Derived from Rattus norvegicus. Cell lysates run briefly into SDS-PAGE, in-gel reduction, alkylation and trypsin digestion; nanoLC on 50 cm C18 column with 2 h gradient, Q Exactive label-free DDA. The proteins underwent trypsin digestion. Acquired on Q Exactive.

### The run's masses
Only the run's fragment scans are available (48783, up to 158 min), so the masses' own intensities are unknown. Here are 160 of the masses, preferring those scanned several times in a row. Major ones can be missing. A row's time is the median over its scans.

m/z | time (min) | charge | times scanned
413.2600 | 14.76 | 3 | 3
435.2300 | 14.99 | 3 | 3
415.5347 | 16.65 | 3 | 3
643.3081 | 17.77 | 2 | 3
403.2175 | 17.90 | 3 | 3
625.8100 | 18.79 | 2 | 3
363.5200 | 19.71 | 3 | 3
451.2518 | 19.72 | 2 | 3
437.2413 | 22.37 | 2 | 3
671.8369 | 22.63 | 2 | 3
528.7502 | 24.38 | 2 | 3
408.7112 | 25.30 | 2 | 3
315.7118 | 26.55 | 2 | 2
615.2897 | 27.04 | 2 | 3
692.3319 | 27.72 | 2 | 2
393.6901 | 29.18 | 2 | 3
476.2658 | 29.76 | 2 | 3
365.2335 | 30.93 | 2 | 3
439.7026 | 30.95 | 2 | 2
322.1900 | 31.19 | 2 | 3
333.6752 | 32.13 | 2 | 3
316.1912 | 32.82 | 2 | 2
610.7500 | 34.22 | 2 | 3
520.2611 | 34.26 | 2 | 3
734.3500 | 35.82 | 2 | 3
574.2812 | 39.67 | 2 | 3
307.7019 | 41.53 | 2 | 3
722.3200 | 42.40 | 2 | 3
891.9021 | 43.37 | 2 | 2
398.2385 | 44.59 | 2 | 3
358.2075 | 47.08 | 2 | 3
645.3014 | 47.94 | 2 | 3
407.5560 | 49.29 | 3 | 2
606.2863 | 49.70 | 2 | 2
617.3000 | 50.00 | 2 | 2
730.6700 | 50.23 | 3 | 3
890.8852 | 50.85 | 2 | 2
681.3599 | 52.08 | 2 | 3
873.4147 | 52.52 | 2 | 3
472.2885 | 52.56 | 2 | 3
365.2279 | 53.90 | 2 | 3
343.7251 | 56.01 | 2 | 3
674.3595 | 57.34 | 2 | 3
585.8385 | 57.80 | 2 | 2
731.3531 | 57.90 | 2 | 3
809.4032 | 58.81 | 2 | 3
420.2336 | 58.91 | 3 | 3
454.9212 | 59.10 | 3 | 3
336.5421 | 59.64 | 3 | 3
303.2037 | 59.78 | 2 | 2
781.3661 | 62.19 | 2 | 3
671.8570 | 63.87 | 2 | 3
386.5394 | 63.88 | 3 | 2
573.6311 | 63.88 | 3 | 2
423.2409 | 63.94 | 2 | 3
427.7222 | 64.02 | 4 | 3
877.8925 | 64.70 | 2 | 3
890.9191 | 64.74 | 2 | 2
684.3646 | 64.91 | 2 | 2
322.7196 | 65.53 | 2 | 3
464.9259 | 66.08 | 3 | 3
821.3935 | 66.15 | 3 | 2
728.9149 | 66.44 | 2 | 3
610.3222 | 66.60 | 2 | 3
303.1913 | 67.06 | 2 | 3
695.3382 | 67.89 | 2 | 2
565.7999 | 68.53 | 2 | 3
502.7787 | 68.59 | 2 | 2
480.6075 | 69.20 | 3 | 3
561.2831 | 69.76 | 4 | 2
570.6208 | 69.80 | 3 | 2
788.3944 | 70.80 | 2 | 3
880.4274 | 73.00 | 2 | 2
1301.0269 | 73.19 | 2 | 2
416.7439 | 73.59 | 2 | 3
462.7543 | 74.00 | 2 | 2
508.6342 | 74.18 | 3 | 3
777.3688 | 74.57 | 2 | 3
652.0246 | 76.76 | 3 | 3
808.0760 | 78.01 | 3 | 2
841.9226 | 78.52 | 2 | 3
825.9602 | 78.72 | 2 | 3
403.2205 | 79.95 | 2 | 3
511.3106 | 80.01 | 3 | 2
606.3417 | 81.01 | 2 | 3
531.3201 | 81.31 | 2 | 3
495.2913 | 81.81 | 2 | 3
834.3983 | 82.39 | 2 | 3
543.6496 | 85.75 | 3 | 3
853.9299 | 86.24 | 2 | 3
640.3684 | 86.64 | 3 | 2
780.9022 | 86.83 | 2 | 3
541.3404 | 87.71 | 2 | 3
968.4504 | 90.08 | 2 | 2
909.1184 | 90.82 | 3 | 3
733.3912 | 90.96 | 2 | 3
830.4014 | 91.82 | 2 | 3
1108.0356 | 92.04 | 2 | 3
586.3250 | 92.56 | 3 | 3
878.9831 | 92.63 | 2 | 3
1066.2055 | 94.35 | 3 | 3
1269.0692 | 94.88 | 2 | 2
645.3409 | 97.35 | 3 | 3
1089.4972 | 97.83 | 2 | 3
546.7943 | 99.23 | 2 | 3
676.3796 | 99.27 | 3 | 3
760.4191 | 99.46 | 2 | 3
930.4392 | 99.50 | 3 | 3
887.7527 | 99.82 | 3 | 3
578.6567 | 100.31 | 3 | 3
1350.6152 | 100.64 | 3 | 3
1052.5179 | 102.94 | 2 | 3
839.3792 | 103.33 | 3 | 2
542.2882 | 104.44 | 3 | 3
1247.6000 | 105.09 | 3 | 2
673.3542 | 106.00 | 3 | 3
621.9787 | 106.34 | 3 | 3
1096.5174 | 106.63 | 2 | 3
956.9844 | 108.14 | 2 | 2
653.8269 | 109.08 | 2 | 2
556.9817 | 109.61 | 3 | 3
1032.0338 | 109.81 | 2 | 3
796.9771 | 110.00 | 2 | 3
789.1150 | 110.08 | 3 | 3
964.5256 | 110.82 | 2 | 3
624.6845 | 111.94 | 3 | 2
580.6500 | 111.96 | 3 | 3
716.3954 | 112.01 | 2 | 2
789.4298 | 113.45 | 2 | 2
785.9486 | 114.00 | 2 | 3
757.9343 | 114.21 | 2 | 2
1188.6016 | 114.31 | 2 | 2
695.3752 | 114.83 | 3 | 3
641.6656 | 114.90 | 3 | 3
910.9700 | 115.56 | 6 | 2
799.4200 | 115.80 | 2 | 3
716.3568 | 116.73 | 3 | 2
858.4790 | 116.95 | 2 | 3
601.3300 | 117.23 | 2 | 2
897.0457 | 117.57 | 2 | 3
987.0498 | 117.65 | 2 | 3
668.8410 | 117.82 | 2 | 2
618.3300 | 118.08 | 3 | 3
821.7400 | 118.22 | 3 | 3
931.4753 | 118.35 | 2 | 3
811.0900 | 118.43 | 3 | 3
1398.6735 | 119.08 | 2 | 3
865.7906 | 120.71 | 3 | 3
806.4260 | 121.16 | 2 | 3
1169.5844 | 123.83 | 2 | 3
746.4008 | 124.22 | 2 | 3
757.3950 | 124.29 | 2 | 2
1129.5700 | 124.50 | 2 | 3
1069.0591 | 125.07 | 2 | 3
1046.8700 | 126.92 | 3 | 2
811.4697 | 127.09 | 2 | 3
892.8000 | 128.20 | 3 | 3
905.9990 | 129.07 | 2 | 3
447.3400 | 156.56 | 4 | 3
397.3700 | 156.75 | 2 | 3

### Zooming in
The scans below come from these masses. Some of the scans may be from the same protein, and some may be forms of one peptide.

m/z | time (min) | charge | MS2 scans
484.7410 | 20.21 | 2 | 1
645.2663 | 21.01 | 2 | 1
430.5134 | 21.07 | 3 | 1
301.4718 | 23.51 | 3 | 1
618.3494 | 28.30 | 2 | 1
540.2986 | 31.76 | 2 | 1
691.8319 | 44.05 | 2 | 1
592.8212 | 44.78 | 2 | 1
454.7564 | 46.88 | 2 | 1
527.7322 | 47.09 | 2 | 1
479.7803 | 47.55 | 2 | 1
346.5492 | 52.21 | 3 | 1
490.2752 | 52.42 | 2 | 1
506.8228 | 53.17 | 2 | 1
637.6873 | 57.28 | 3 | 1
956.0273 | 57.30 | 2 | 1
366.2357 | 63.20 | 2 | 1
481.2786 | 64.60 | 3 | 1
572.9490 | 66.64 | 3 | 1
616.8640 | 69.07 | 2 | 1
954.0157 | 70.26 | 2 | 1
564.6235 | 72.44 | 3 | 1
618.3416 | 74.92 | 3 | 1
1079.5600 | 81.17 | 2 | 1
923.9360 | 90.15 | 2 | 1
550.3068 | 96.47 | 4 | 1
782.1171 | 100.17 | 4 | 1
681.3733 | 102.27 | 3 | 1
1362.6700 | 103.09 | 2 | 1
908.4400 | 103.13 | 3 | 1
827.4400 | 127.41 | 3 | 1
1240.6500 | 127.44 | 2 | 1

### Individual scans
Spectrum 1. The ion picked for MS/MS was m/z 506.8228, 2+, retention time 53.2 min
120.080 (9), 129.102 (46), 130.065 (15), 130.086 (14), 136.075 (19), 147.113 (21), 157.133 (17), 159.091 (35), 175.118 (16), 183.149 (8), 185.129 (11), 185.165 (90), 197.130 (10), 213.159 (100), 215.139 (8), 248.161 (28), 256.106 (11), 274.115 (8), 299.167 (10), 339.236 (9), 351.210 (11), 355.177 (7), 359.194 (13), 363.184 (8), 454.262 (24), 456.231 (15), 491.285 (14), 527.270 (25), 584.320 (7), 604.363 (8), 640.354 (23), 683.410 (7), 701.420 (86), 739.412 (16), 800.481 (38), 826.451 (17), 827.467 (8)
Assignments:
147.113  y1 +K
248.161  y2 +T
363.184  y3 +D
491.285  y4 +K
604.363  y5 +L
701.420  y6 +P
351.210  y6^2+
800.481  y7 +V
213.159  b2 +IV
129.102  y1-18
130.086  y1-17
683.410  y6-18
185.165  a2
197.130  int VP
339.236  int PLK
454.262  int PLKD
Best candidate: IVVPLKDTK
Confidence: very high
From: Titin (Ttn, A0A8I5ZUN3)
Likely interfering peptide: WSVLAGHSR, 2+, precursor 506.77. Ions: y1 175.118, b2 274.115, y4 456.231, y5 527.270, y6 640.354, y7 739.412, y8 826.451

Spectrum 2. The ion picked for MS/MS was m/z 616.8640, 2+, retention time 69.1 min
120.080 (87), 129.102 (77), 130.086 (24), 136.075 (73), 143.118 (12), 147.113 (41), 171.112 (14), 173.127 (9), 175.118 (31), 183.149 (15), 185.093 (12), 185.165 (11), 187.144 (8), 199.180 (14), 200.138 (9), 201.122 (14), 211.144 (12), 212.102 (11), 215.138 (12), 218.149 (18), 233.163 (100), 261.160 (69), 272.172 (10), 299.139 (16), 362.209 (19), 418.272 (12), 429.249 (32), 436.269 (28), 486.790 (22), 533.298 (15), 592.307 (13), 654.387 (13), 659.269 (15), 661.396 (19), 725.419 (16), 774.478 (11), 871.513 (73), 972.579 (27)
Assignments:
147.113  y1 +K
218.149  y2 +A
418.272  y4 +VT
533.298  y5 +D
661.396  y6 +K
774.478  y7 +L
871.513  y8 +P
436.269  y8^2+
972.579  y9 +T
486.790  y9^2+
261.160  b2 +FL
362.209  b3 +T
129.102  y1-18
130.086  y1-17
201.122  y2-17
233.163  a2
183.149  int PL-28
187.144  int LT-28
211.144  int PL
215.138  int LT
654.387  int PLKDVT
120.080  Imm-F
Best candidate: FLTPLKDVTAK
Confidence: very high
From: Titin (Ttn, A0A8I5ZUN3)

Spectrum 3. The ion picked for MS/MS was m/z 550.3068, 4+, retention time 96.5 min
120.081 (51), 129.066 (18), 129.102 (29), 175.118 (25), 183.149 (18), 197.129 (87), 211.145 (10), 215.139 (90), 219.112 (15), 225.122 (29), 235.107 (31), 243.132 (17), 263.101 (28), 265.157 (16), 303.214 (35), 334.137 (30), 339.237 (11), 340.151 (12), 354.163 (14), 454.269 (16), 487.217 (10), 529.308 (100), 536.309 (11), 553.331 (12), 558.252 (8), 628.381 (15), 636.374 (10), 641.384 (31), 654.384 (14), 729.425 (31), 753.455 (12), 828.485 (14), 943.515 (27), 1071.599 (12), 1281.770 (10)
Assignments:
175.118  y1 +R
303.214  y2 +K
529.308  y4 +PE
265.157  y4^2+
628.381  y5 +V
729.425  y6 +T
828.485  y7 +V
943.515  y8 +D
1071.599  y9 +K
536.309  y9^2+
1281.770  y11 +PL
641.384  y11^2+
243.132  b2 +EI
225.122  b2-18
354.163  b3-18
215.139  a2
183.149  int PL-28
197.129  int VP
211.145  int PL
219.112  int FA
235.107  int DF-28
263.101  int DF
334.137  int DFA
339.237  int PLK
553.331  int PLKDV
654.384  int PLKDVT
120.081  Imm-F
Best candidate: EIELDFAVPLKDVTVPEKR
Confidence: very high
From: Titin (Ttn, A0A8I5ZUN3)

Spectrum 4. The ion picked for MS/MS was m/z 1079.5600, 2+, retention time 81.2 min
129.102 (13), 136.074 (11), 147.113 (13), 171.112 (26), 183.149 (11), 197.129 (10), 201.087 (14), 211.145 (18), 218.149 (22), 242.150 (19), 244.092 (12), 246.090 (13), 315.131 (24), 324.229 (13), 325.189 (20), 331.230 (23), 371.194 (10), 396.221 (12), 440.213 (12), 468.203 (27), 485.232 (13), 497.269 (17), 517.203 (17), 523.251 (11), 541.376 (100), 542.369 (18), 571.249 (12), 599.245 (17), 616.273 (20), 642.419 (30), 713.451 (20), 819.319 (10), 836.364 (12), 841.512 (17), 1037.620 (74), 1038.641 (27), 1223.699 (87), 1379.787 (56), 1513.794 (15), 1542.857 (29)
Assignments:
147.113  y1 +K
218.149  y2 +A
331.230  y3 +I
541.376  y5 +PI
642.419  y6 +T
713.451  y7 +A
841.512  y8 +Q
1037.620  y10 +PV
1223.699  y12 +GE
1379.787  y14 +GV
1542.857  y15 +Y
171.112  b2 +VA
242.150  b3 +A
371.194  b4 +E
485.232  b5 +N
616.273  b6 +M
836.364  b8 +YG
129.102  y1-18
468.203  b5-17
599.245  b6-17
819.319  b8-17
183.149  int PI-28
197.129  int PV
201.087  int AE
211.145  int PI
244.092  int EN
246.090  int NM
315.131  int AEN
324.229  int PII
325.189  int PVQ
396.221  int PVQA
497.269  int PVQAT
136.074  Imm-Y
Best candidate: VAAENMYGVGEPVQATPIIAK
Confidence: very high
From: Titin (Ttn, A0A8I5ZUN3)

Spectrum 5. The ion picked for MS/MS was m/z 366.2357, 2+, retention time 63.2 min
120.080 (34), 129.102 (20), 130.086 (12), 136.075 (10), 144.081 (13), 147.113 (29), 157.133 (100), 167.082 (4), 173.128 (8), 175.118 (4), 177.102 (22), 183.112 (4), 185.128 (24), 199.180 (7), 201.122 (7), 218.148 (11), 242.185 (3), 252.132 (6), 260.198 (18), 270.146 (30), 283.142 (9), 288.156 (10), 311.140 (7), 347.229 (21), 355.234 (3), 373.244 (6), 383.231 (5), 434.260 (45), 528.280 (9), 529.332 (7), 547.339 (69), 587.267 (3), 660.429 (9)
Assignments:
147.113  y1 +K
260.198  y2 +L
347.229  y3 +S
434.260  y4 +S
547.339  y5 +L
660.429  y6 +L
185.128  b2 +AL
129.102  y1-18
130.086  y1-17
242.185  y2-18
529.332  y5-18
157.133  a2
173.128  int LS-28
183.112  int LS-18
201.122  int LS
270.146  int LSS-18
288.156  int LSS
Best candidate: ALLSSLK
Confidence: very high
From: Titin (Ttn, A0A8I5ZUN3)

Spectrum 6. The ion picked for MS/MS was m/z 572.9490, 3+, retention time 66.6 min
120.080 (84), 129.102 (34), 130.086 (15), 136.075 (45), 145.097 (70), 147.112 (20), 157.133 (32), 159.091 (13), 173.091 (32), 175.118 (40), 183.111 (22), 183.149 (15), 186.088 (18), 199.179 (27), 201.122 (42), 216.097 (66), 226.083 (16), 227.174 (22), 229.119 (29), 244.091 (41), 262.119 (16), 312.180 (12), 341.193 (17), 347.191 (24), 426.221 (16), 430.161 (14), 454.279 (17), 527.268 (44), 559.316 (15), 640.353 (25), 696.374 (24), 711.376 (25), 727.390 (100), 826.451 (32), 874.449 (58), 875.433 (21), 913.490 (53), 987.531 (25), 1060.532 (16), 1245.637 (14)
Assignments:
175.118  y1 +R
312.180  y2 +H
426.221  y3 +N
527.268  y4 +T
640.353  y5 +L
727.390  y6 +S
826.451  y7 +V
913.490  y8 +S
1245.637  y11 +ANF
229.119  b2 +LD
201.122  a2
430.161  int DDQA
120.080  Imm-F
Best candidate: LDDQANFSVSLTNHR
Confidence: very high
From: Titin (Ttn, A0A8I5ZUN3)

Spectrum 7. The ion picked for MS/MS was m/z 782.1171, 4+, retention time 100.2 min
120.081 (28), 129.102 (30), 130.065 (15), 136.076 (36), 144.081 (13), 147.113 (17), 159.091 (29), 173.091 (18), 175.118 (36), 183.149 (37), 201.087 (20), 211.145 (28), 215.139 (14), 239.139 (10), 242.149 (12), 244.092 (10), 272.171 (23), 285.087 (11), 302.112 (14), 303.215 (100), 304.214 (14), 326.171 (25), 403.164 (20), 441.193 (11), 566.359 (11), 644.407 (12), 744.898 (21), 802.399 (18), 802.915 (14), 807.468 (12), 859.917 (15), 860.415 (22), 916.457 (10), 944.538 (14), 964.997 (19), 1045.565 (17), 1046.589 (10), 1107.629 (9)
Assignments:
175.118  y1 +R
303.215  y2 +K
644.407  y5 +IID
807.468  y6 +Y
944.538  y7 +H
1045.565  y8 +T
744.898  y13^2+
802.399  y14^2+ +N[Deamidated]
859.917  y15^2+ +D
916.457  y16^2+ +L
964.997  y17^2+ +P
201.087  b2 +AE
173.091  a2
183.149  int PL-28
211.145  int PL
215.139  int LT
302.112  int WD
326.171  int PLD
441.193  int PLDN[Deamidated]
136.076  Imm-Y
159.091  Imm-W
860.415  y15^2+ M+1
Best candidate: AESC[Carbamidomethyl]YLTWDAPLDN[Deamidated]GGSEITHYIIDKR
Confidence: high
From: Titin (Ttn, A0A8I5ZUN3)

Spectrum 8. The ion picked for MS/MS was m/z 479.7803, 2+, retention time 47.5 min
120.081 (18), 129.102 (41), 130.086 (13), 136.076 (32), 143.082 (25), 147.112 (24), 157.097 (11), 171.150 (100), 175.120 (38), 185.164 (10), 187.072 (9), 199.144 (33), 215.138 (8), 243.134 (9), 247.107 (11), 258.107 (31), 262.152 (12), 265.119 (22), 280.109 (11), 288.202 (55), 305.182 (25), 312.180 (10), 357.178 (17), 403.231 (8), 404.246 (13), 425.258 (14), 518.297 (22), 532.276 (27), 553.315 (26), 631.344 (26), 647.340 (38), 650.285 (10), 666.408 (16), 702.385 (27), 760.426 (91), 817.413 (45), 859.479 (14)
Assignments:
147.112  y1 +K
305.182  y3 +GT
404.246  y4 +V
518.297  y5 +N
647.340  y6 +E
760.426  y7 +I
859.479  y8 +V
199.144  b2 +VV
129.102  y1-18
130.086  y1-17
171.150  a2
357.178  int IEN
Best candidate: VVIENVGTK
Confidence: very high
From: Titin (Ttn, A0A8I5ZUN3)
Likely interfering peptide: AADAVEDLR, 2+, precursor 480.24. Ions: b2 143.082, y1 175.120, b3 258.107, y2 288.202, y3 403.231, y4 532.276, y5 631.344

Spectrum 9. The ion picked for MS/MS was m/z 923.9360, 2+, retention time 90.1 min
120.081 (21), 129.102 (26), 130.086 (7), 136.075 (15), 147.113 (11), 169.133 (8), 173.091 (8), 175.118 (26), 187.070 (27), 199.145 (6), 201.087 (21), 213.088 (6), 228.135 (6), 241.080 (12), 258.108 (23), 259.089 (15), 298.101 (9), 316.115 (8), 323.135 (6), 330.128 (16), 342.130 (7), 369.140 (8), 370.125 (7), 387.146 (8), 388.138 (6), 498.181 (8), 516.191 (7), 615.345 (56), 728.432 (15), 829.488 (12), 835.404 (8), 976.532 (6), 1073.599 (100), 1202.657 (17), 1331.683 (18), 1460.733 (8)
Assignments:
175.118  y1 +R
615.345  y5
728.432  y6 +L
829.488  y7 +T
976.532  y8 +F
1073.599  y9 +P
1202.657  y10 +E
1331.683  y11 +E
1460.733  y12 +E
187.070  b2 +GE
258.108  b3 +A
387.146  b4 +E
516.191  b5 +E
369.140  b4-18
498.181  b5-18
173.091  int EA-28
201.087  int EA
330.128  int EAE
120.081  Imm-F
Best candidate: GEAEEEEPFTLPLTER
Confidence: very high
From: Titin (Ttn, A0A8I5ZUN3)

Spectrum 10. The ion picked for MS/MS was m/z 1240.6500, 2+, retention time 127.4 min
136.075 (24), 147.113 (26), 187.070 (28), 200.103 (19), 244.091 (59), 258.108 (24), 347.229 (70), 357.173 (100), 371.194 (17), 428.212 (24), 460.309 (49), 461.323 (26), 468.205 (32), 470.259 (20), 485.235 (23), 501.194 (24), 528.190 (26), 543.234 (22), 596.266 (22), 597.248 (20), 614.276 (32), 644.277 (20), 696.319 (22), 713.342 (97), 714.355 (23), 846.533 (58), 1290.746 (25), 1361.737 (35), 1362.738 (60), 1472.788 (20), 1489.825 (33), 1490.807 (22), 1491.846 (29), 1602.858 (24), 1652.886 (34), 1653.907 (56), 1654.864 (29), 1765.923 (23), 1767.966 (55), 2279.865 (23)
Assignments:
147.113  y1 +K
347.229  y3 +TV
460.309  y4 +L
846.533  y8
1361.737  y13
1489.825  y14 +Q
1652.886  y15 +Y
1765.923  y16 +L
357.173  b3 +LDQ
428.212  b4 +A
485.235  b5 +G
614.276  b6 +E
713.342  b7 +V
1472.788  y14-17
468.205  b5-17
596.266  b6-18
597.248  b6-17
696.319  b7-17
187.070  int GE
200.103  int QA
244.091  int DQ
258.108  int AGE
136.075  Imm-Y
1362.738  y13 M+1
Best candidate: LDQAGEVLYQAC[Carbamidomethyl]NAVTTAILTVK with an M+2 precursor
Confidence: very high
From: Titin (Ttn, A0A8I5ZUN3)

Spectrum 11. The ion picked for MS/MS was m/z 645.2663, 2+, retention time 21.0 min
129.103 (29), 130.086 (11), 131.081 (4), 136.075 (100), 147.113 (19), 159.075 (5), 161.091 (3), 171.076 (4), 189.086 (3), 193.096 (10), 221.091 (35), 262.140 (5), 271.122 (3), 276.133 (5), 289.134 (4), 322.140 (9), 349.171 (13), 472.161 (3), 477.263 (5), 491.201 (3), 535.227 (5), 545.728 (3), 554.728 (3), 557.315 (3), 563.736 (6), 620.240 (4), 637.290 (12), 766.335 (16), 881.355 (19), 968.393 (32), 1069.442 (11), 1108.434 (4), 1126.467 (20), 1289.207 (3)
Assignments:
147.113  y1 +K
262.140  y2 +D
349.171  y3 +S
477.263  y4 +K
637.290  y5 +C[Carbamidomethyl]
766.335  y6 +E
881.355  y7 +D
968.393  y8 +S
1069.442  y9 +T
535.227  y9^2+
1126.467  y10 +G
563.736  y10^2+
221.091  b2 +YG
322.140  b3 +T
129.103  y1-18
130.086  y1-17
554.728  y10-18^2+
193.096  a2
131.081  int GT-28
159.075  int GT
161.091  int TS-28
171.076  int TS-18
189.086  int TS
289.134  int C[Carbamidomethyl]K
136.075  Imm-Y
Best candidate: YGTSDEC[Carbamidomethyl]KSDK
Confidence: very high
From: Titin (Ttn, A0A8I5ZUN3)

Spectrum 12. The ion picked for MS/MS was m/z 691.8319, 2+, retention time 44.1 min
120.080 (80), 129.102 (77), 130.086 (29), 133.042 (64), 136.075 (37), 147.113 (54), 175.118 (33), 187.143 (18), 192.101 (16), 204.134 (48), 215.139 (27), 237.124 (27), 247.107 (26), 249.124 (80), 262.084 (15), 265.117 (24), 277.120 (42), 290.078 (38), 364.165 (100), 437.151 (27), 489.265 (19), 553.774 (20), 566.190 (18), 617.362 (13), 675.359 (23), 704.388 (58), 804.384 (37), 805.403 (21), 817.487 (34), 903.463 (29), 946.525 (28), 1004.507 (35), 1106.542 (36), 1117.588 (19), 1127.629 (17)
Assignments:
147.113  y1 +K
489.265  y4 +ENV
617.362  y5 +K
704.388  y6 +S
817.487  y7 +I
946.525  y8 +E
1106.542  y9 +C[Carbamidomethyl]
553.774  y9^2+
277.120  b2 +FE
437.151  b3 +C[Carbamidomethyl]
566.190  b4 +E
129.102  y1-18
130.086  y1-17
249.124  a2
262.084  int EC[Carbamidomethyl]-28
290.078  int EC[Carbamidomethyl]
120.080  Imm-F
133.042  Imm-C(cam)
Best candidate: FEC[Carbamidomethyl]EISKENVK
Confidence: very high
From: Titin (Ttn, A0A8I5ZUN3)

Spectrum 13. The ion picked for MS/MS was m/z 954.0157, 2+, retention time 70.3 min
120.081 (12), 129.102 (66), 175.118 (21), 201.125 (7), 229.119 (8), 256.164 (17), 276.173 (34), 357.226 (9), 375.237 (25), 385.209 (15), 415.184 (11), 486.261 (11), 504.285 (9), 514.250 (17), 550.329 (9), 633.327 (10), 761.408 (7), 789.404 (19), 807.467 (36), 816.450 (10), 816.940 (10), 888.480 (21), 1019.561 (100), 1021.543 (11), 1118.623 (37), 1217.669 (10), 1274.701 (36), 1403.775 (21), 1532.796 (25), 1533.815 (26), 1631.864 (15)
Assignments:
175.118  y1 +R
550.329  y4 +YVL
807.467  y6 +KE
1019.561  y8 +PD
1118.623  y9 +V
1217.669  y10 +V
1274.701  y11 +G
1403.775  y12 +E
1532.796  y13 +E
1631.864  y14 +V
816.450  y14^2+
276.173  b2 +FK
375.237  b3 +V
504.285  b4 +E
633.327  b5 +E
789.404  b7 +GV
888.480  b8 +V
357.226  b3-18
201.125  int VE-28
229.119  int VE
256.164  int GVV
385.209  int EGVV
415.184  int VEEG
120.081  Imm-F
Best candidate: FKVEEGVVPDKEYVLR
Confidence: very high
From: Titin (Ttn, A0A8I5ZUN3)

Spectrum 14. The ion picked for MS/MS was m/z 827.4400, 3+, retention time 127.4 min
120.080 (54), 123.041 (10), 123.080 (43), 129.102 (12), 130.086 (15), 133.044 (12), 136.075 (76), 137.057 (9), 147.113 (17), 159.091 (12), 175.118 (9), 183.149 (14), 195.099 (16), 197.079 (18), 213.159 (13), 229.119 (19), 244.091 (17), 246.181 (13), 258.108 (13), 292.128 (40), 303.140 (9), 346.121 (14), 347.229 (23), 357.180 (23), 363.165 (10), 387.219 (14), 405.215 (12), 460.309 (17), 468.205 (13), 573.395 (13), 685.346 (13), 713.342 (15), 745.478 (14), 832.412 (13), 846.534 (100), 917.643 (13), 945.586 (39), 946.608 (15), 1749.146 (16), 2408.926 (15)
Assignments:
147.113  y1 +K
246.181  y2 +V
347.229  y3 +T
460.309  y4 +L
573.395  y5 +I
745.478  y7 +TA
846.534  y8 +T
945.586  y9 +V
229.119  b2 +LD
357.180  b3 +Q
713.342  b7
129.102  y1-18
130.086  y1-17
468.205  b5-17
685.346  a7
213.159  int VL
244.091  int DQ
258.108  int AGE
292.128  int YQ
346.121  int AC[Carbamidomethyl]N
363.165  int YQA
405.215  int LYQ
133.044  Imm-C(cam)
136.075  Imm-Y
Best candidate: LDQAGEVLYQAC[Carbamidomethyl]NAVTTAILTVK with an M+2 precursor
Confidence: high
From: Titin (Ttn, A0A8I5ZUN3)

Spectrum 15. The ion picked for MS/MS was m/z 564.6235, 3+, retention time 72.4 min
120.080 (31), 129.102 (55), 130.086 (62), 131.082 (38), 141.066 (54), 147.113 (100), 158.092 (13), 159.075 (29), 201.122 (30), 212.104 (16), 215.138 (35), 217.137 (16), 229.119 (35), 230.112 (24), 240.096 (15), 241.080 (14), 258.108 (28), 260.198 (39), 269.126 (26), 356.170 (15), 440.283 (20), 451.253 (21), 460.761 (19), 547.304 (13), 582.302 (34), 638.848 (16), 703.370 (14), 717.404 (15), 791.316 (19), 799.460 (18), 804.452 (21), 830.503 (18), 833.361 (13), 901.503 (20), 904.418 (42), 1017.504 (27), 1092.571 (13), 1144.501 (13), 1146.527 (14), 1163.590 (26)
Assignments:
147.113  y1 +K
260.198  y2 +I
460.761  y7^2+
1092.571  y9 +GD
1163.590  y10 +A
582.302  y10^2+
638.848  y11^2+ +I
703.370  y12^2+ +E
159.075  b2 +GT
129.102  y1-18
130.086  y1-17
141.066  b2-18
269.126  b3-18
131.082  a2
212.104  int TQ-18
230.112  int TQ
240.096  int QE-18
258.108  int QE
120.080  Imm-F
Best candidate: GTQEIAGDDRFELIK
Confidence: very high
From: Titin (Ttn, A0A8I5ZUN3)

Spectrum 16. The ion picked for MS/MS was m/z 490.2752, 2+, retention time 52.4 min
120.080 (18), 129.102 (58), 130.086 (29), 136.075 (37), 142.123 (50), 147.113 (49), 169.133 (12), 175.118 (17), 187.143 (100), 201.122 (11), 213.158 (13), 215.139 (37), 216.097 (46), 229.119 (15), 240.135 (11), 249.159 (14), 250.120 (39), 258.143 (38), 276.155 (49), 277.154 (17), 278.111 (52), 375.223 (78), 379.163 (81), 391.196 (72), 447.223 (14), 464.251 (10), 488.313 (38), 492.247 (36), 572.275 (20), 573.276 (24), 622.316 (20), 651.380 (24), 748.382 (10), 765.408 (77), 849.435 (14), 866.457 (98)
Assignments:
147.113  y1 +K
276.155  y2 +E
375.223  y3 +V
488.313  y4 +I
651.380  y5 +Y
765.408  y6 +N
866.457  y7 +T
215.139  b2 +IT
492.247  b4 +NY
129.102  y1-18
130.086  y1-17
258.143  y2-18
748.382  y6-17
849.435  y7-17
187.143  a2
464.251  a4
201.122  int VE-28
213.158  int IV
216.097  int TN
229.119  int VE
249.159  int YI-28
250.120  int NY-28
277.154  int YI
278.111  int NY
379.163  int TNY
391.196  int NYI
136.075  Imm-Y
Best candidate: ITNYIVEK
Confidence: high
From: Titin (Ttn, A0A8I5ZUN3)

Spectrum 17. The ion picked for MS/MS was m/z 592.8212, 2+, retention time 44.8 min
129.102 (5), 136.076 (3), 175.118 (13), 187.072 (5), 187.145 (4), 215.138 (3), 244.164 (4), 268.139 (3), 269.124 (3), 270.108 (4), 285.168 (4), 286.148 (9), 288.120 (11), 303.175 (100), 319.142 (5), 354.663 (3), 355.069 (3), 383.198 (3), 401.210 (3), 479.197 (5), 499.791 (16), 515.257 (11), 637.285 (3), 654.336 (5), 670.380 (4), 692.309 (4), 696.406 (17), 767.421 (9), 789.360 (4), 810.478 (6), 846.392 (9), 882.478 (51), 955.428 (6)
Assignments:
175.118  y1 +R
303.175  y2 +Q
515.257  y4 +PD
499.791  y8^2+
187.072  b2 +AD
288.120  b3 +T
401.210  b4 +L
670.380  b6 +LR
882.478  b8 +PD
285.168  y2-18
286.148  y2-17
654.336  y5-17
767.421  y6-17
270.108  b3-18
383.198  b4-18
187.145  int TL-28
215.138  int TL
Best candidate: ADTLLRPDQR
Confidence: very high
From: Titin (Ttn, A0A8I5ZUN3)

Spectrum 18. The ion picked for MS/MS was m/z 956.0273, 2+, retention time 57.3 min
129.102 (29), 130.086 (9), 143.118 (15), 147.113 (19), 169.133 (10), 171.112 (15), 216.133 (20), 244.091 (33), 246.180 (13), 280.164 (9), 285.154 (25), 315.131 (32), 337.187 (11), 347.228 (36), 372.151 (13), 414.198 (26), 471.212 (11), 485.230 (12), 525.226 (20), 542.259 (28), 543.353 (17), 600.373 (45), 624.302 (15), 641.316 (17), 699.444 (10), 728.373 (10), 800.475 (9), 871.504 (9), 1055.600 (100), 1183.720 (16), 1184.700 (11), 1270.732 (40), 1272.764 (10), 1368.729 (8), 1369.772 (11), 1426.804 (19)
Assignments:
147.113  y1 +K
246.180  y2 +V
347.228  y3 +T
543.353  y5 +PV
600.373  y6 +G
699.444  y7 +V
800.475  y8 +T
1055.600  y11 +PSA
1183.720  y12 +K
1270.732  y13 +S
1426.804  y15 +GV
171.112  b2 +AV
285.154  b3 +N
414.198  b4 +E
485.230  b5 +A
542.259  b6 +G
641.316  b7 +V
1368.729  b15
129.102  y1-18
130.086  y1-17
525.226  b6-17
624.302  b7-17
143.118  a2
216.133  int SK
244.091  int NE
315.131  int NEA
372.151  int NEAG
Best candidate: AVNEAGVSKPSATVGPVTVK
Confidence: very high
From: Titin (Ttn, A0A8I5ZUN3)

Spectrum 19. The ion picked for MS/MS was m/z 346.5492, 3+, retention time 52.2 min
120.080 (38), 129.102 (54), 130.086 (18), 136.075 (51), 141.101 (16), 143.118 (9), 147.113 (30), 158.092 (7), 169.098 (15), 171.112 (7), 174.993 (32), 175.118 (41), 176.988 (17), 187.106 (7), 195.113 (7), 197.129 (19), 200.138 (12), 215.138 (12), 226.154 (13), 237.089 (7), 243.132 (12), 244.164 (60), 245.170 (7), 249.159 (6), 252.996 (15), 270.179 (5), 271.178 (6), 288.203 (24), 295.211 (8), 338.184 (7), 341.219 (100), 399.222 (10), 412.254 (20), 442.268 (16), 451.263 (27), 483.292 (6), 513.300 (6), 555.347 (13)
Assignments:
147.113  y1 +K
244.164  y2 +P
341.219  y3 +P
171.112  y3^2+
412.254  y4 +A
483.292  y5 +A
200.138  b2 +AK
442.268  b4 +LE
555.347  b5 +L
129.102  y1-18
130.086  y1-17
226.154  y2-18
295.211  b3-18
Best candidate: AKLELAAPPK
Confidence: very high
From: Titin (Ttn, A0A8I5ZUN3)

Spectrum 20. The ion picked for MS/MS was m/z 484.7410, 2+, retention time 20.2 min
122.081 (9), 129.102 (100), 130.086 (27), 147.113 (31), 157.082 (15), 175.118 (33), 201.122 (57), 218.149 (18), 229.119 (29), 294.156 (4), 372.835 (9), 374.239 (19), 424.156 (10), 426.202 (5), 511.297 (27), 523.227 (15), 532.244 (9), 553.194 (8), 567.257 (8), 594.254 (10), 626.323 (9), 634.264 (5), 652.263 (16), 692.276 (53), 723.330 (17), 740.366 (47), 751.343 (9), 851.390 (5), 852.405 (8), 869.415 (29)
Assignments:
147.113  y1 +K
218.149  y2 +A
374.239  y4 +GV
511.297  y5 +H
626.323  y6 +D
740.366  y7 +N
869.415  y8 +E
229.119  b2 +VE
652.263  b6
751.343  b7 +V
129.102  y1-18
130.086  y1-17
723.330  y7-17
851.390  y8-18
426.202  y8-18^2+
634.264  b6-18
201.122  a2
294.156  int HGV
424.156  int NDHG
Best candidate: VENDHGVAK
Confidence: very high
From: Titin (Ttn, A0A8I5ZUN3)

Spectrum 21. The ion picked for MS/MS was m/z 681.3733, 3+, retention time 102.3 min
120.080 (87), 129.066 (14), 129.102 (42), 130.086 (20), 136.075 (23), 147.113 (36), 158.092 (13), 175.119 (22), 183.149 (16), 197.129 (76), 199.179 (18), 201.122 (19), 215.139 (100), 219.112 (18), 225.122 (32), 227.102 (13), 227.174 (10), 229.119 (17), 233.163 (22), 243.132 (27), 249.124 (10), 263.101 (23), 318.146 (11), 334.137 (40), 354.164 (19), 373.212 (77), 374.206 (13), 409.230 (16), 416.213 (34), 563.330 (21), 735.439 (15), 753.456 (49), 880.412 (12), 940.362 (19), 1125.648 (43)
Relative to scan 3, this peptide measures about 156.10 Da lighter. Shared peaks include scan 3's b2. Shifted by that mass, divided by the ion's charge: that scan's y2 to 147.113 (y1 here), y4 to 373.212 (y3 here), y11 to 1125.648 (y10 here), y11^2+ to 563.330 (y10^2+ here).
Assignments:
147.113  y1 +K
373.212  y3 +PE
1125.648  y10
563.330  y10^2+
243.132  b2 +EI
129.102  y1-18
130.086  y1-17
225.122  b2-18
354.164  b3-18
215.139  a2
197.129  int VP
201.122  int VT
219.112  int FA
227.102  int PE
229.119  int LD
263.101  int DF
334.137  int DFA
120.080  Imm-F
Best candidate: EIELDFAVPLKDVTVPEK
Confidence: low
From: Titin (Ttn, A0A8I5ZUN3), if the peptide is right

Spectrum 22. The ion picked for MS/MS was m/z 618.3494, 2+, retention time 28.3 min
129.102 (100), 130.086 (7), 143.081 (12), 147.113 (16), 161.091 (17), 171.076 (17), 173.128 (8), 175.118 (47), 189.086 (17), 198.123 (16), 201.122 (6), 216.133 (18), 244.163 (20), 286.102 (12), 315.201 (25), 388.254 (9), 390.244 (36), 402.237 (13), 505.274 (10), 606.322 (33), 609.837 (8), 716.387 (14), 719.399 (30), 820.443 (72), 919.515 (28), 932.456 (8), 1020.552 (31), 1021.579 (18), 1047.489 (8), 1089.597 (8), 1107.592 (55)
Assignments:
175.118  y1 +R
390.244  y3 +SK
505.274  y4 +D
606.322  y5 +T
719.399  y6 +I
820.443  y7 +T
919.515  y8 +V
1020.552  y9 +T
1107.592  y10 +S
216.133  b2 +KS
1089.597  y10-18
198.123  b2-18
609.837  prec-17^2+
161.091  int ST-28
171.076  int ST-18
173.128  int TV-28
189.086  int ST
201.122  int TV
Best candidate: KSTVTITDSKR
Confidence: very high
From: Titin (Ttn, A0A8I5ZUN3)

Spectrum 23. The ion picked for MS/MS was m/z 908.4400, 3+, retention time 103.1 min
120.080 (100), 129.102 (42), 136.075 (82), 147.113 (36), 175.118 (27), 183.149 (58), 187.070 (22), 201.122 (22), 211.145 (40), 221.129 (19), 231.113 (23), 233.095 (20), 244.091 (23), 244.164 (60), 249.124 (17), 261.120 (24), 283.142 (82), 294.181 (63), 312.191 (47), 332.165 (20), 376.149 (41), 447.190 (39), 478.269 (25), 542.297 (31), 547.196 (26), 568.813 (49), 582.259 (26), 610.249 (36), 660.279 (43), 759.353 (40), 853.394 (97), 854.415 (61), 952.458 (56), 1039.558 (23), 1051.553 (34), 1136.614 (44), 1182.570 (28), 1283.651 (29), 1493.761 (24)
Assignments:
147.113  y1 +K
244.164  y2 +P
478.269  y4 +AY
853.394  y7 +PYD
952.458  y8 +V
1051.553  y9 +V
1182.570  y10 +M
1283.651  y11 +T
1493.761  y13 +PL
547.196  b5
660.279  b6 +L
759.353  b7 +V
129.102  y1-18
244.091  int DAG
294.181  int PLT-18
312.191  int PLT
332.165  int TMV
376.149  int PYD
542.297  int PLTMV
610.249  int PYDAY
136.075  Imm-Y
Best candidate: TSDQDLVVDAGQPLTMVVPYDAYPK with an M+1 precursor
Confidence: moderate
Other contenders: TSDQDLVVDAGQ[Deamidated]PLTMVVPYDAYPK (very low)
The 1 Da shift has two readings: isotope or deamidation.
From: Titin (Ttn, A0A8I5ZUN3)

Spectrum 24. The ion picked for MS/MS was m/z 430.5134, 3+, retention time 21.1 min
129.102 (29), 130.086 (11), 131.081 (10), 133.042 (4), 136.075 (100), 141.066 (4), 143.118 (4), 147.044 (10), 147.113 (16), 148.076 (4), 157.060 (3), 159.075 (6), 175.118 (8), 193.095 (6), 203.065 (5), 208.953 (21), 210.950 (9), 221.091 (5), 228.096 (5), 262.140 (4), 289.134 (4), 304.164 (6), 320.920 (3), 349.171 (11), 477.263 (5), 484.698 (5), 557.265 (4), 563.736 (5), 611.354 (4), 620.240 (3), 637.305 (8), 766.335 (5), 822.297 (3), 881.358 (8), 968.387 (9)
The same neutral mass as scan 11, at another charge and at about the same time. The peaks in common include that scan's y2, y3, y4, y5, y6, y7, y8 and y10^2+.
Assignments:
147.113  y1 +K
262.140  y2 +D
349.171  y3 +S
477.263  y4 +K
637.305  y5 +C[Carbamidomethyl]
766.335  y6 +E
881.358  y7 +D
968.387  y8 +S
484.698  y8^2+
563.736  y10^2+ +GT
221.091  b2 +YG
129.102  y1-18
130.086  y1-17
193.095  a2
131.081  int GT-28
141.066  int GT-18
159.075  int GT
203.065  int SD
289.134  int C[Carbamidomethyl]K
133.042  Imm-C(cam)
136.075  Imm-Y
Best candidate: YGTSDEC[Carbamidomethyl]KSDK
Confidence: very high
From: Titin (Ttn, A0A8I5ZUN3)

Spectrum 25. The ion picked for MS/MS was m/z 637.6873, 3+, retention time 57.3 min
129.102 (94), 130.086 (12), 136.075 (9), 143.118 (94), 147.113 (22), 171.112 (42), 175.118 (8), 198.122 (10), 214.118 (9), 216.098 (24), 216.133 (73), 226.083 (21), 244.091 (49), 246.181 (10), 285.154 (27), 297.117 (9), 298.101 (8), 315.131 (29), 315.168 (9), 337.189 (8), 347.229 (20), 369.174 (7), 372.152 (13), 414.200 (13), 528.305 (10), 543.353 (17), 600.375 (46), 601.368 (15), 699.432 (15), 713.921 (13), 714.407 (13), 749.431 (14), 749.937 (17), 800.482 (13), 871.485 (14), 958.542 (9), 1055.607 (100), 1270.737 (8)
The same neutral mass as scan 18, at another charge and at about the same time. Recurring here: that scan's y2, y3, y5, y6, y7, y8, y11 and y13.
Assignments:
147.113  y1 +K
246.181  y2 +V
347.229  y3 +T
543.353  y5 +PV
600.375  y6 +G
699.432  y7 +V
800.482  y8 +T
958.542  y10 +SA
1055.607  y11 +P
528.305  y11^2+
1270.737  y13 +SK
713.921  y15^2+ +GV
749.431  y16^2+ +A
171.112  b2 +AV
285.154  b3 +N
414.200  b4 +E
129.102  y1-18
130.086  y1-17
143.118  a2
198.122  int SK-18
214.118  int VN
216.098  int NE-28
216.133  int SK
226.083  int NE-18
244.091  int NE
297.117  int NEA-18
315.131  int NEA
315.168  int AGVS
372.152  int NEAG
749.937  y16^2+ M+1
Best candidate: AVNEAGVSKPSATVGPVTVK
Confidence: very high
From: Titin (Ttn, A0A8I5ZUN3)

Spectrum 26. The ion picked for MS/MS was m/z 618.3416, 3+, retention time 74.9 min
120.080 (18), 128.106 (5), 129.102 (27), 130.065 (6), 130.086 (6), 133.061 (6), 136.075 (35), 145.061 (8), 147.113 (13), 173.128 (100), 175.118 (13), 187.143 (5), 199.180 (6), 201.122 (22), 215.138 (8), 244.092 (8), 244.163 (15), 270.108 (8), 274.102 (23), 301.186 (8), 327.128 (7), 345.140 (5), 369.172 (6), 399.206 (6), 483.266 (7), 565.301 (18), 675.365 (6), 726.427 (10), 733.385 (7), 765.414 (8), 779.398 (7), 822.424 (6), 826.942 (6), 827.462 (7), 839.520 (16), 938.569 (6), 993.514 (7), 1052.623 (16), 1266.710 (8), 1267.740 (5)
Assignments:
147.113  y1 +K
244.163  y2 +P
726.427  y7
839.520  y8 +I
938.569  y9 +V
1052.623  y10 +N
1266.710  y12 +DV
826.942  y16^2+
201.122  b2 +SI
129.102  y1-18
130.086  y1-17
173.128  a2
145.061  int SG
274.102  int SGE
Best candidate: SISGEIDVNVIARPSAPK
Confidence: high
From: Titin (Ttn, A0A8I5ZUN3)

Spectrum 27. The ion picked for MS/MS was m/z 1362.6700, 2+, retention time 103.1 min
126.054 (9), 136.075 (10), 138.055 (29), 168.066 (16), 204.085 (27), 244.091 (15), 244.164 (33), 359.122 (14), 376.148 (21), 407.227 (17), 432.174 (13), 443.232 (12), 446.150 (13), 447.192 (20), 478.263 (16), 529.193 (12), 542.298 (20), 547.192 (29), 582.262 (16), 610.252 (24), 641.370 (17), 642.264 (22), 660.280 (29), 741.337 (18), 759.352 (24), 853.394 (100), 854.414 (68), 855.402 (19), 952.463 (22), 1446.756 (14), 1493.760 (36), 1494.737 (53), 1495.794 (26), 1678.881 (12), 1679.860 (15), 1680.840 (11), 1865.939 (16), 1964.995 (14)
Assignments:
244.164  y2 +PK
407.227  y3 +Y
478.263  y4 +A
853.394  y7 +PYD
952.463  y8 +V
1493.760  y13
1678.881  y15 +GQ
432.174  b4
547.192  b5 +D
660.280  b6 +L
759.352  b7 +V
529.193  b5-18
642.264  b6-18
741.337  b7-18
244.091  int DQ
376.148  int PYD
443.232  int PLTM
446.150  int SDQD
542.298  int PLTMV
610.252  int PYDAY
641.370  int PLTMVV
136.075  Imm-Y
Best candidate: TSDQDLVVDAGQPLTMVVPYDAYPK with an M+2 precursor
Confidence: high
From: Titin (Ttn, A0A8I5ZUN3)

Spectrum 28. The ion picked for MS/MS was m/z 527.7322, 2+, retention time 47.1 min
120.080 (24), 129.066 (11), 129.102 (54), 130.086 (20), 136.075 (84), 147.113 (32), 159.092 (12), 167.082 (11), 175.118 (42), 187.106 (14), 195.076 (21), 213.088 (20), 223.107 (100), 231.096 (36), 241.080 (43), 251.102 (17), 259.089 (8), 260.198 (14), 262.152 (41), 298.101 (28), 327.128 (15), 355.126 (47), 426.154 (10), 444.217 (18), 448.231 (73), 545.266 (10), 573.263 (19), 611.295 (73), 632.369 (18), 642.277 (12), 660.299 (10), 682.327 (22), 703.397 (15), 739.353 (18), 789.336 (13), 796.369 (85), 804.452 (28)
Assignments:
175.118  y1 +R
262.152  y2 +S
448.231  y3 +W
611.295  y4 +Y
682.327  y5 +A
739.353  y6 +G
796.369  y7 +G
259.089  b2 +EE
241.080  b2-18
298.101  b3-18
355.126  b4-18
426.154  b5-18
231.096  a2
129.066  int GA
136.075  Imm-Y
159.092  Imm-W
Best candidate: EEGGAYWSR
Confidence: very high
From: Titin (Ttn, A0A8I5ZUN3)

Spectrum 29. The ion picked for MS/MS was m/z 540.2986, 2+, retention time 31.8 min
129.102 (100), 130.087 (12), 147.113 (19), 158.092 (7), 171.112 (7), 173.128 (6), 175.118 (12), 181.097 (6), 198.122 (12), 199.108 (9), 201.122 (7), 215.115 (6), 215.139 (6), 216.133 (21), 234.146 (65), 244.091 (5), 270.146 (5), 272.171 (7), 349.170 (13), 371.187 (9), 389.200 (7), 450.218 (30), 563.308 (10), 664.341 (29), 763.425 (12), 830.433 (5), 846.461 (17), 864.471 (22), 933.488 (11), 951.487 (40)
Relative to scan 22, this peptide measures about 156.10 Da lighter. Shared peaks include that scan's b2. Shifted by that mass: scan 22's y3 to 234.146 (y2 here), y4 to 349.170 (y3 here), y5 to 450.218 (y4 here), y6 to 563.308 (y5 here), y7 to 664.341 (y6 here).
Assignments:
147.113  y1 +K
234.146  y2 +S
349.170  y3 +D
450.218  y4 +T
563.308  y5 +I
664.341  y6 +T
763.425  y7 +V
864.471  y8 +T
951.487  y9 +S
216.133  b2 +KS
846.461  b8
933.488  b9 +S
129.102  y1-18
130.087  y1-17
198.122  b2-18
199.108  b2-17
173.128  int TV-28
201.122  int TV
215.139  int TI
Best candidate: KSTVTITDSK
Confidence: very high
From: Titin (Ttn, A0A8I5ZUN3)

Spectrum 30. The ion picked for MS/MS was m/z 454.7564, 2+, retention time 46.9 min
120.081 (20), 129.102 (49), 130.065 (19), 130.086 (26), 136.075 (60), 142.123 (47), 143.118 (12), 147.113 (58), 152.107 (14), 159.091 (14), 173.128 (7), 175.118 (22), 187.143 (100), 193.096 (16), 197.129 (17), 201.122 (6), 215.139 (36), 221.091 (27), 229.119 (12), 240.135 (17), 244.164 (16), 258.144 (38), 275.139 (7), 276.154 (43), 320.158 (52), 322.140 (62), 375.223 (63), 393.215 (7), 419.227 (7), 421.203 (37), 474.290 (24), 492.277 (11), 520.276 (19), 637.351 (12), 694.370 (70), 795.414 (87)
Assignments:
147.113  y1 +K
276.154  y2 +E
375.223  y3 +V
474.290  y4 +V
637.351  y5 +Y
694.370  y6 +G
795.414  y7 +T
215.139  b2 +IT
129.102  y1-18
130.086  y1-17
258.144  y2-18
197.129  b2-18
187.143  a2
244.164  a3
193.096  int GY-28
201.122  int VE-28
221.091  int GY
229.119  int VE
320.158  int GYV
322.140  int TGY
419.227  int GYVV
421.203  int TGYV
136.075  Imm-Y
Best candidate: ITGYVVEK
Confidence: low
Other contenders: LTGYVVEK (low)
Mass alone cannot separate the I and L versions.
From: Titin (Ttn, A0A8I5ZUN3)

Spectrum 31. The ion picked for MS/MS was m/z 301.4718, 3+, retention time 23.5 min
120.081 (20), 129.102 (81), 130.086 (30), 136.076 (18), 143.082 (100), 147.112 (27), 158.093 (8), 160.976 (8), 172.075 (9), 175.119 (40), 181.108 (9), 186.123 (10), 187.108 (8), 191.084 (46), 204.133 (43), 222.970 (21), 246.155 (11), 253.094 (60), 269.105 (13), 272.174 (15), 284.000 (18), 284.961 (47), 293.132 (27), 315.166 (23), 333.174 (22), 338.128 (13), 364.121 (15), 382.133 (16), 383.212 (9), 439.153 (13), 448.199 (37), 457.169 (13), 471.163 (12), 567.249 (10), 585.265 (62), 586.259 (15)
Assignments:
147.112  y1 +K
204.133  y2 +G
333.174  y3 +E
448.199  y4 +D
585.265  y5 +H
293.132  y5^2+
187.108  b2 +VS
129.102  y1-18
130.086  y1-17
186.123  y2-18
315.166  y3-18
567.249  y5-18
364.121  int HDE-18
382.133  int HDE
439.153  int HDEG
471.163  int SMHD
Best candidate: VSMHDEGK
Confidence: very high
From: Titin (Ttn, A0A8I5ZUN3)

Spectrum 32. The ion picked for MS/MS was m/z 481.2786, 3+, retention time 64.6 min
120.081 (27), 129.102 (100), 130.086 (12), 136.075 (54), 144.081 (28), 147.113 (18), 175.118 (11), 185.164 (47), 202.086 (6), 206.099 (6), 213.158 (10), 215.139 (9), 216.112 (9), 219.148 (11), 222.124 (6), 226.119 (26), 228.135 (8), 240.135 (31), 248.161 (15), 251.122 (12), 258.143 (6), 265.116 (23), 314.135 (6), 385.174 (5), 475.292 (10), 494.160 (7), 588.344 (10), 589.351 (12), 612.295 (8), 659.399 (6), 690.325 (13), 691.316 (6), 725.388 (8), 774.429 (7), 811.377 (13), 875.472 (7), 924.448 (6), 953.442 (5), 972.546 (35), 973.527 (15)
Assignments:
147.113  y1 +K
248.161  y2 +T
475.292  y4 +NI
659.399  y6 +AL
774.429  y7 +D
875.472  y8 +T
972.546  y9 +P
213.158  b2 +VI
129.102  y1-18
130.086  y1-17
185.164  a2
314.135  int PTD
612.295  int PTDALN
Best candidate: VIEKPTDALNITK
Confidence: very high
From: Titin (Ttn, A0A8I5ZUN3)

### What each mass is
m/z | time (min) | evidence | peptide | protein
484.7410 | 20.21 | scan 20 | VENDHGVAK | Ttn
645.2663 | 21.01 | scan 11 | YGTSDEC[Carbamidomethyl]KSDK | Ttn
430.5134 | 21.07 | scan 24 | YGTSDEC[Carbamidomethyl]KSDK | Ttn
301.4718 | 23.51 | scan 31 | VSMHDEGK | Ttn
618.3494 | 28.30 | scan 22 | KSTVTITDSKR | Ttn
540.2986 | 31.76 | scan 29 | KSTVTITDSK | Ttn
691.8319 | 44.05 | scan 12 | FEC[Carbamidomethyl]EISKENVK | Ttn
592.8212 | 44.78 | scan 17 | ADTLLRPDQR | Ttn
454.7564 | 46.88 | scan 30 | ITGYVVEK (I or L uncertain) | Ttn
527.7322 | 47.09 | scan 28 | EEGGAYWSR | Ttn
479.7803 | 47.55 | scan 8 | VVIENVGTK | Ttn
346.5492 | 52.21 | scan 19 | AKLELAAPPK | Ttn
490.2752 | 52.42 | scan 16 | ITNYIVEK | Ttn
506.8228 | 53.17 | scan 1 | IVVPLKDTK | Ttn
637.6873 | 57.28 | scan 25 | AVNEAGVSKPSATVGPVTVK | Ttn
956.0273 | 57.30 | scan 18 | AVNEAGVSKPSATVGPVTVK | Ttn
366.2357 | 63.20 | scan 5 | ALLSSLK | Ttn
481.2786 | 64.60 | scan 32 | VIEKPTDALNITK | Ttn
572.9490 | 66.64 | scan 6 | LDDQANFSVSLTNHR | Ttn
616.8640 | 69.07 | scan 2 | FLTPLKDVTAK | Ttn
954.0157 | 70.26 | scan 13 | FKVEEGVVPDKEYVLR | Ttn
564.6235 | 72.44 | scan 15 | GTQEIAGDDRFELIK | Ttn
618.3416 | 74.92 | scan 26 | SISGEIDVNVIARPSAPK | Ttn
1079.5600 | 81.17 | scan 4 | VAAENMYGVGEPVQATPIIAK | Ttn
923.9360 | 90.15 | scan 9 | GEAEEEEPFTLPLTER | Ttn
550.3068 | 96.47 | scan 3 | EIELDFAVPLKDVTVPEKR | Ttn
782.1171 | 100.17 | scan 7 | AESC[Carbamidomethyl]YLTWDAPLDN[Deamidated]GGSEITHYIIDKR | Ttn
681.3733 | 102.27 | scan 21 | EIELDFAVPLKDVTVPEK (uncertain) | Ttn, if the peptide is right
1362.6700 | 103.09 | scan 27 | TSDQDLVVDAGQPLTMVVPYDAYPK with an M+2 precursor | Ttn
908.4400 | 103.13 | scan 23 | TSDQDLVVDAGQPLTMVVPYDAYPK with an M+1 precursor (uncertain) | Ttn
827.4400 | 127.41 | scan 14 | LDQAGEVLYQAC[Carbamidomethyl]NAVTTAILTVK with an M+2 precursor | Ttn
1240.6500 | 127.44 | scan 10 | LDQAGEVLYQAC[Carbamidomethyl]NAVTTAILTVK with an M+2 precursor | Ttn

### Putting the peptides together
- Scans 1, 2, 3, 4, 5, 6, 7, 8, 9, 10, 11, 12, 13, 14, 15, 16, 17, 18, 19, 20, 22, 23, 24, 25, 26, 27, 28, 29, 30, 31 and 32: 27 peptides of Titin (Ttn, A0A8I5ZUN3). These scans cover residues 11785-11826, 12200-12214, 12256-12266, 12299-12306, 12718-12728, 12967-12975, 13028-13042, 13317-13326, 13329-13353, 13800-13817, 13844-13851, 14052-14061, 14070-14080, 14182-14202, 14440-14447, 14669-14684, 15063-15078, 15108-15116, 15279-15285, 15475-15483, 15763-15775, 15836-15862, 15904-15914, 15964-15972 and 16418-16437 of its 33800 residues. Scan 21 may belong here too.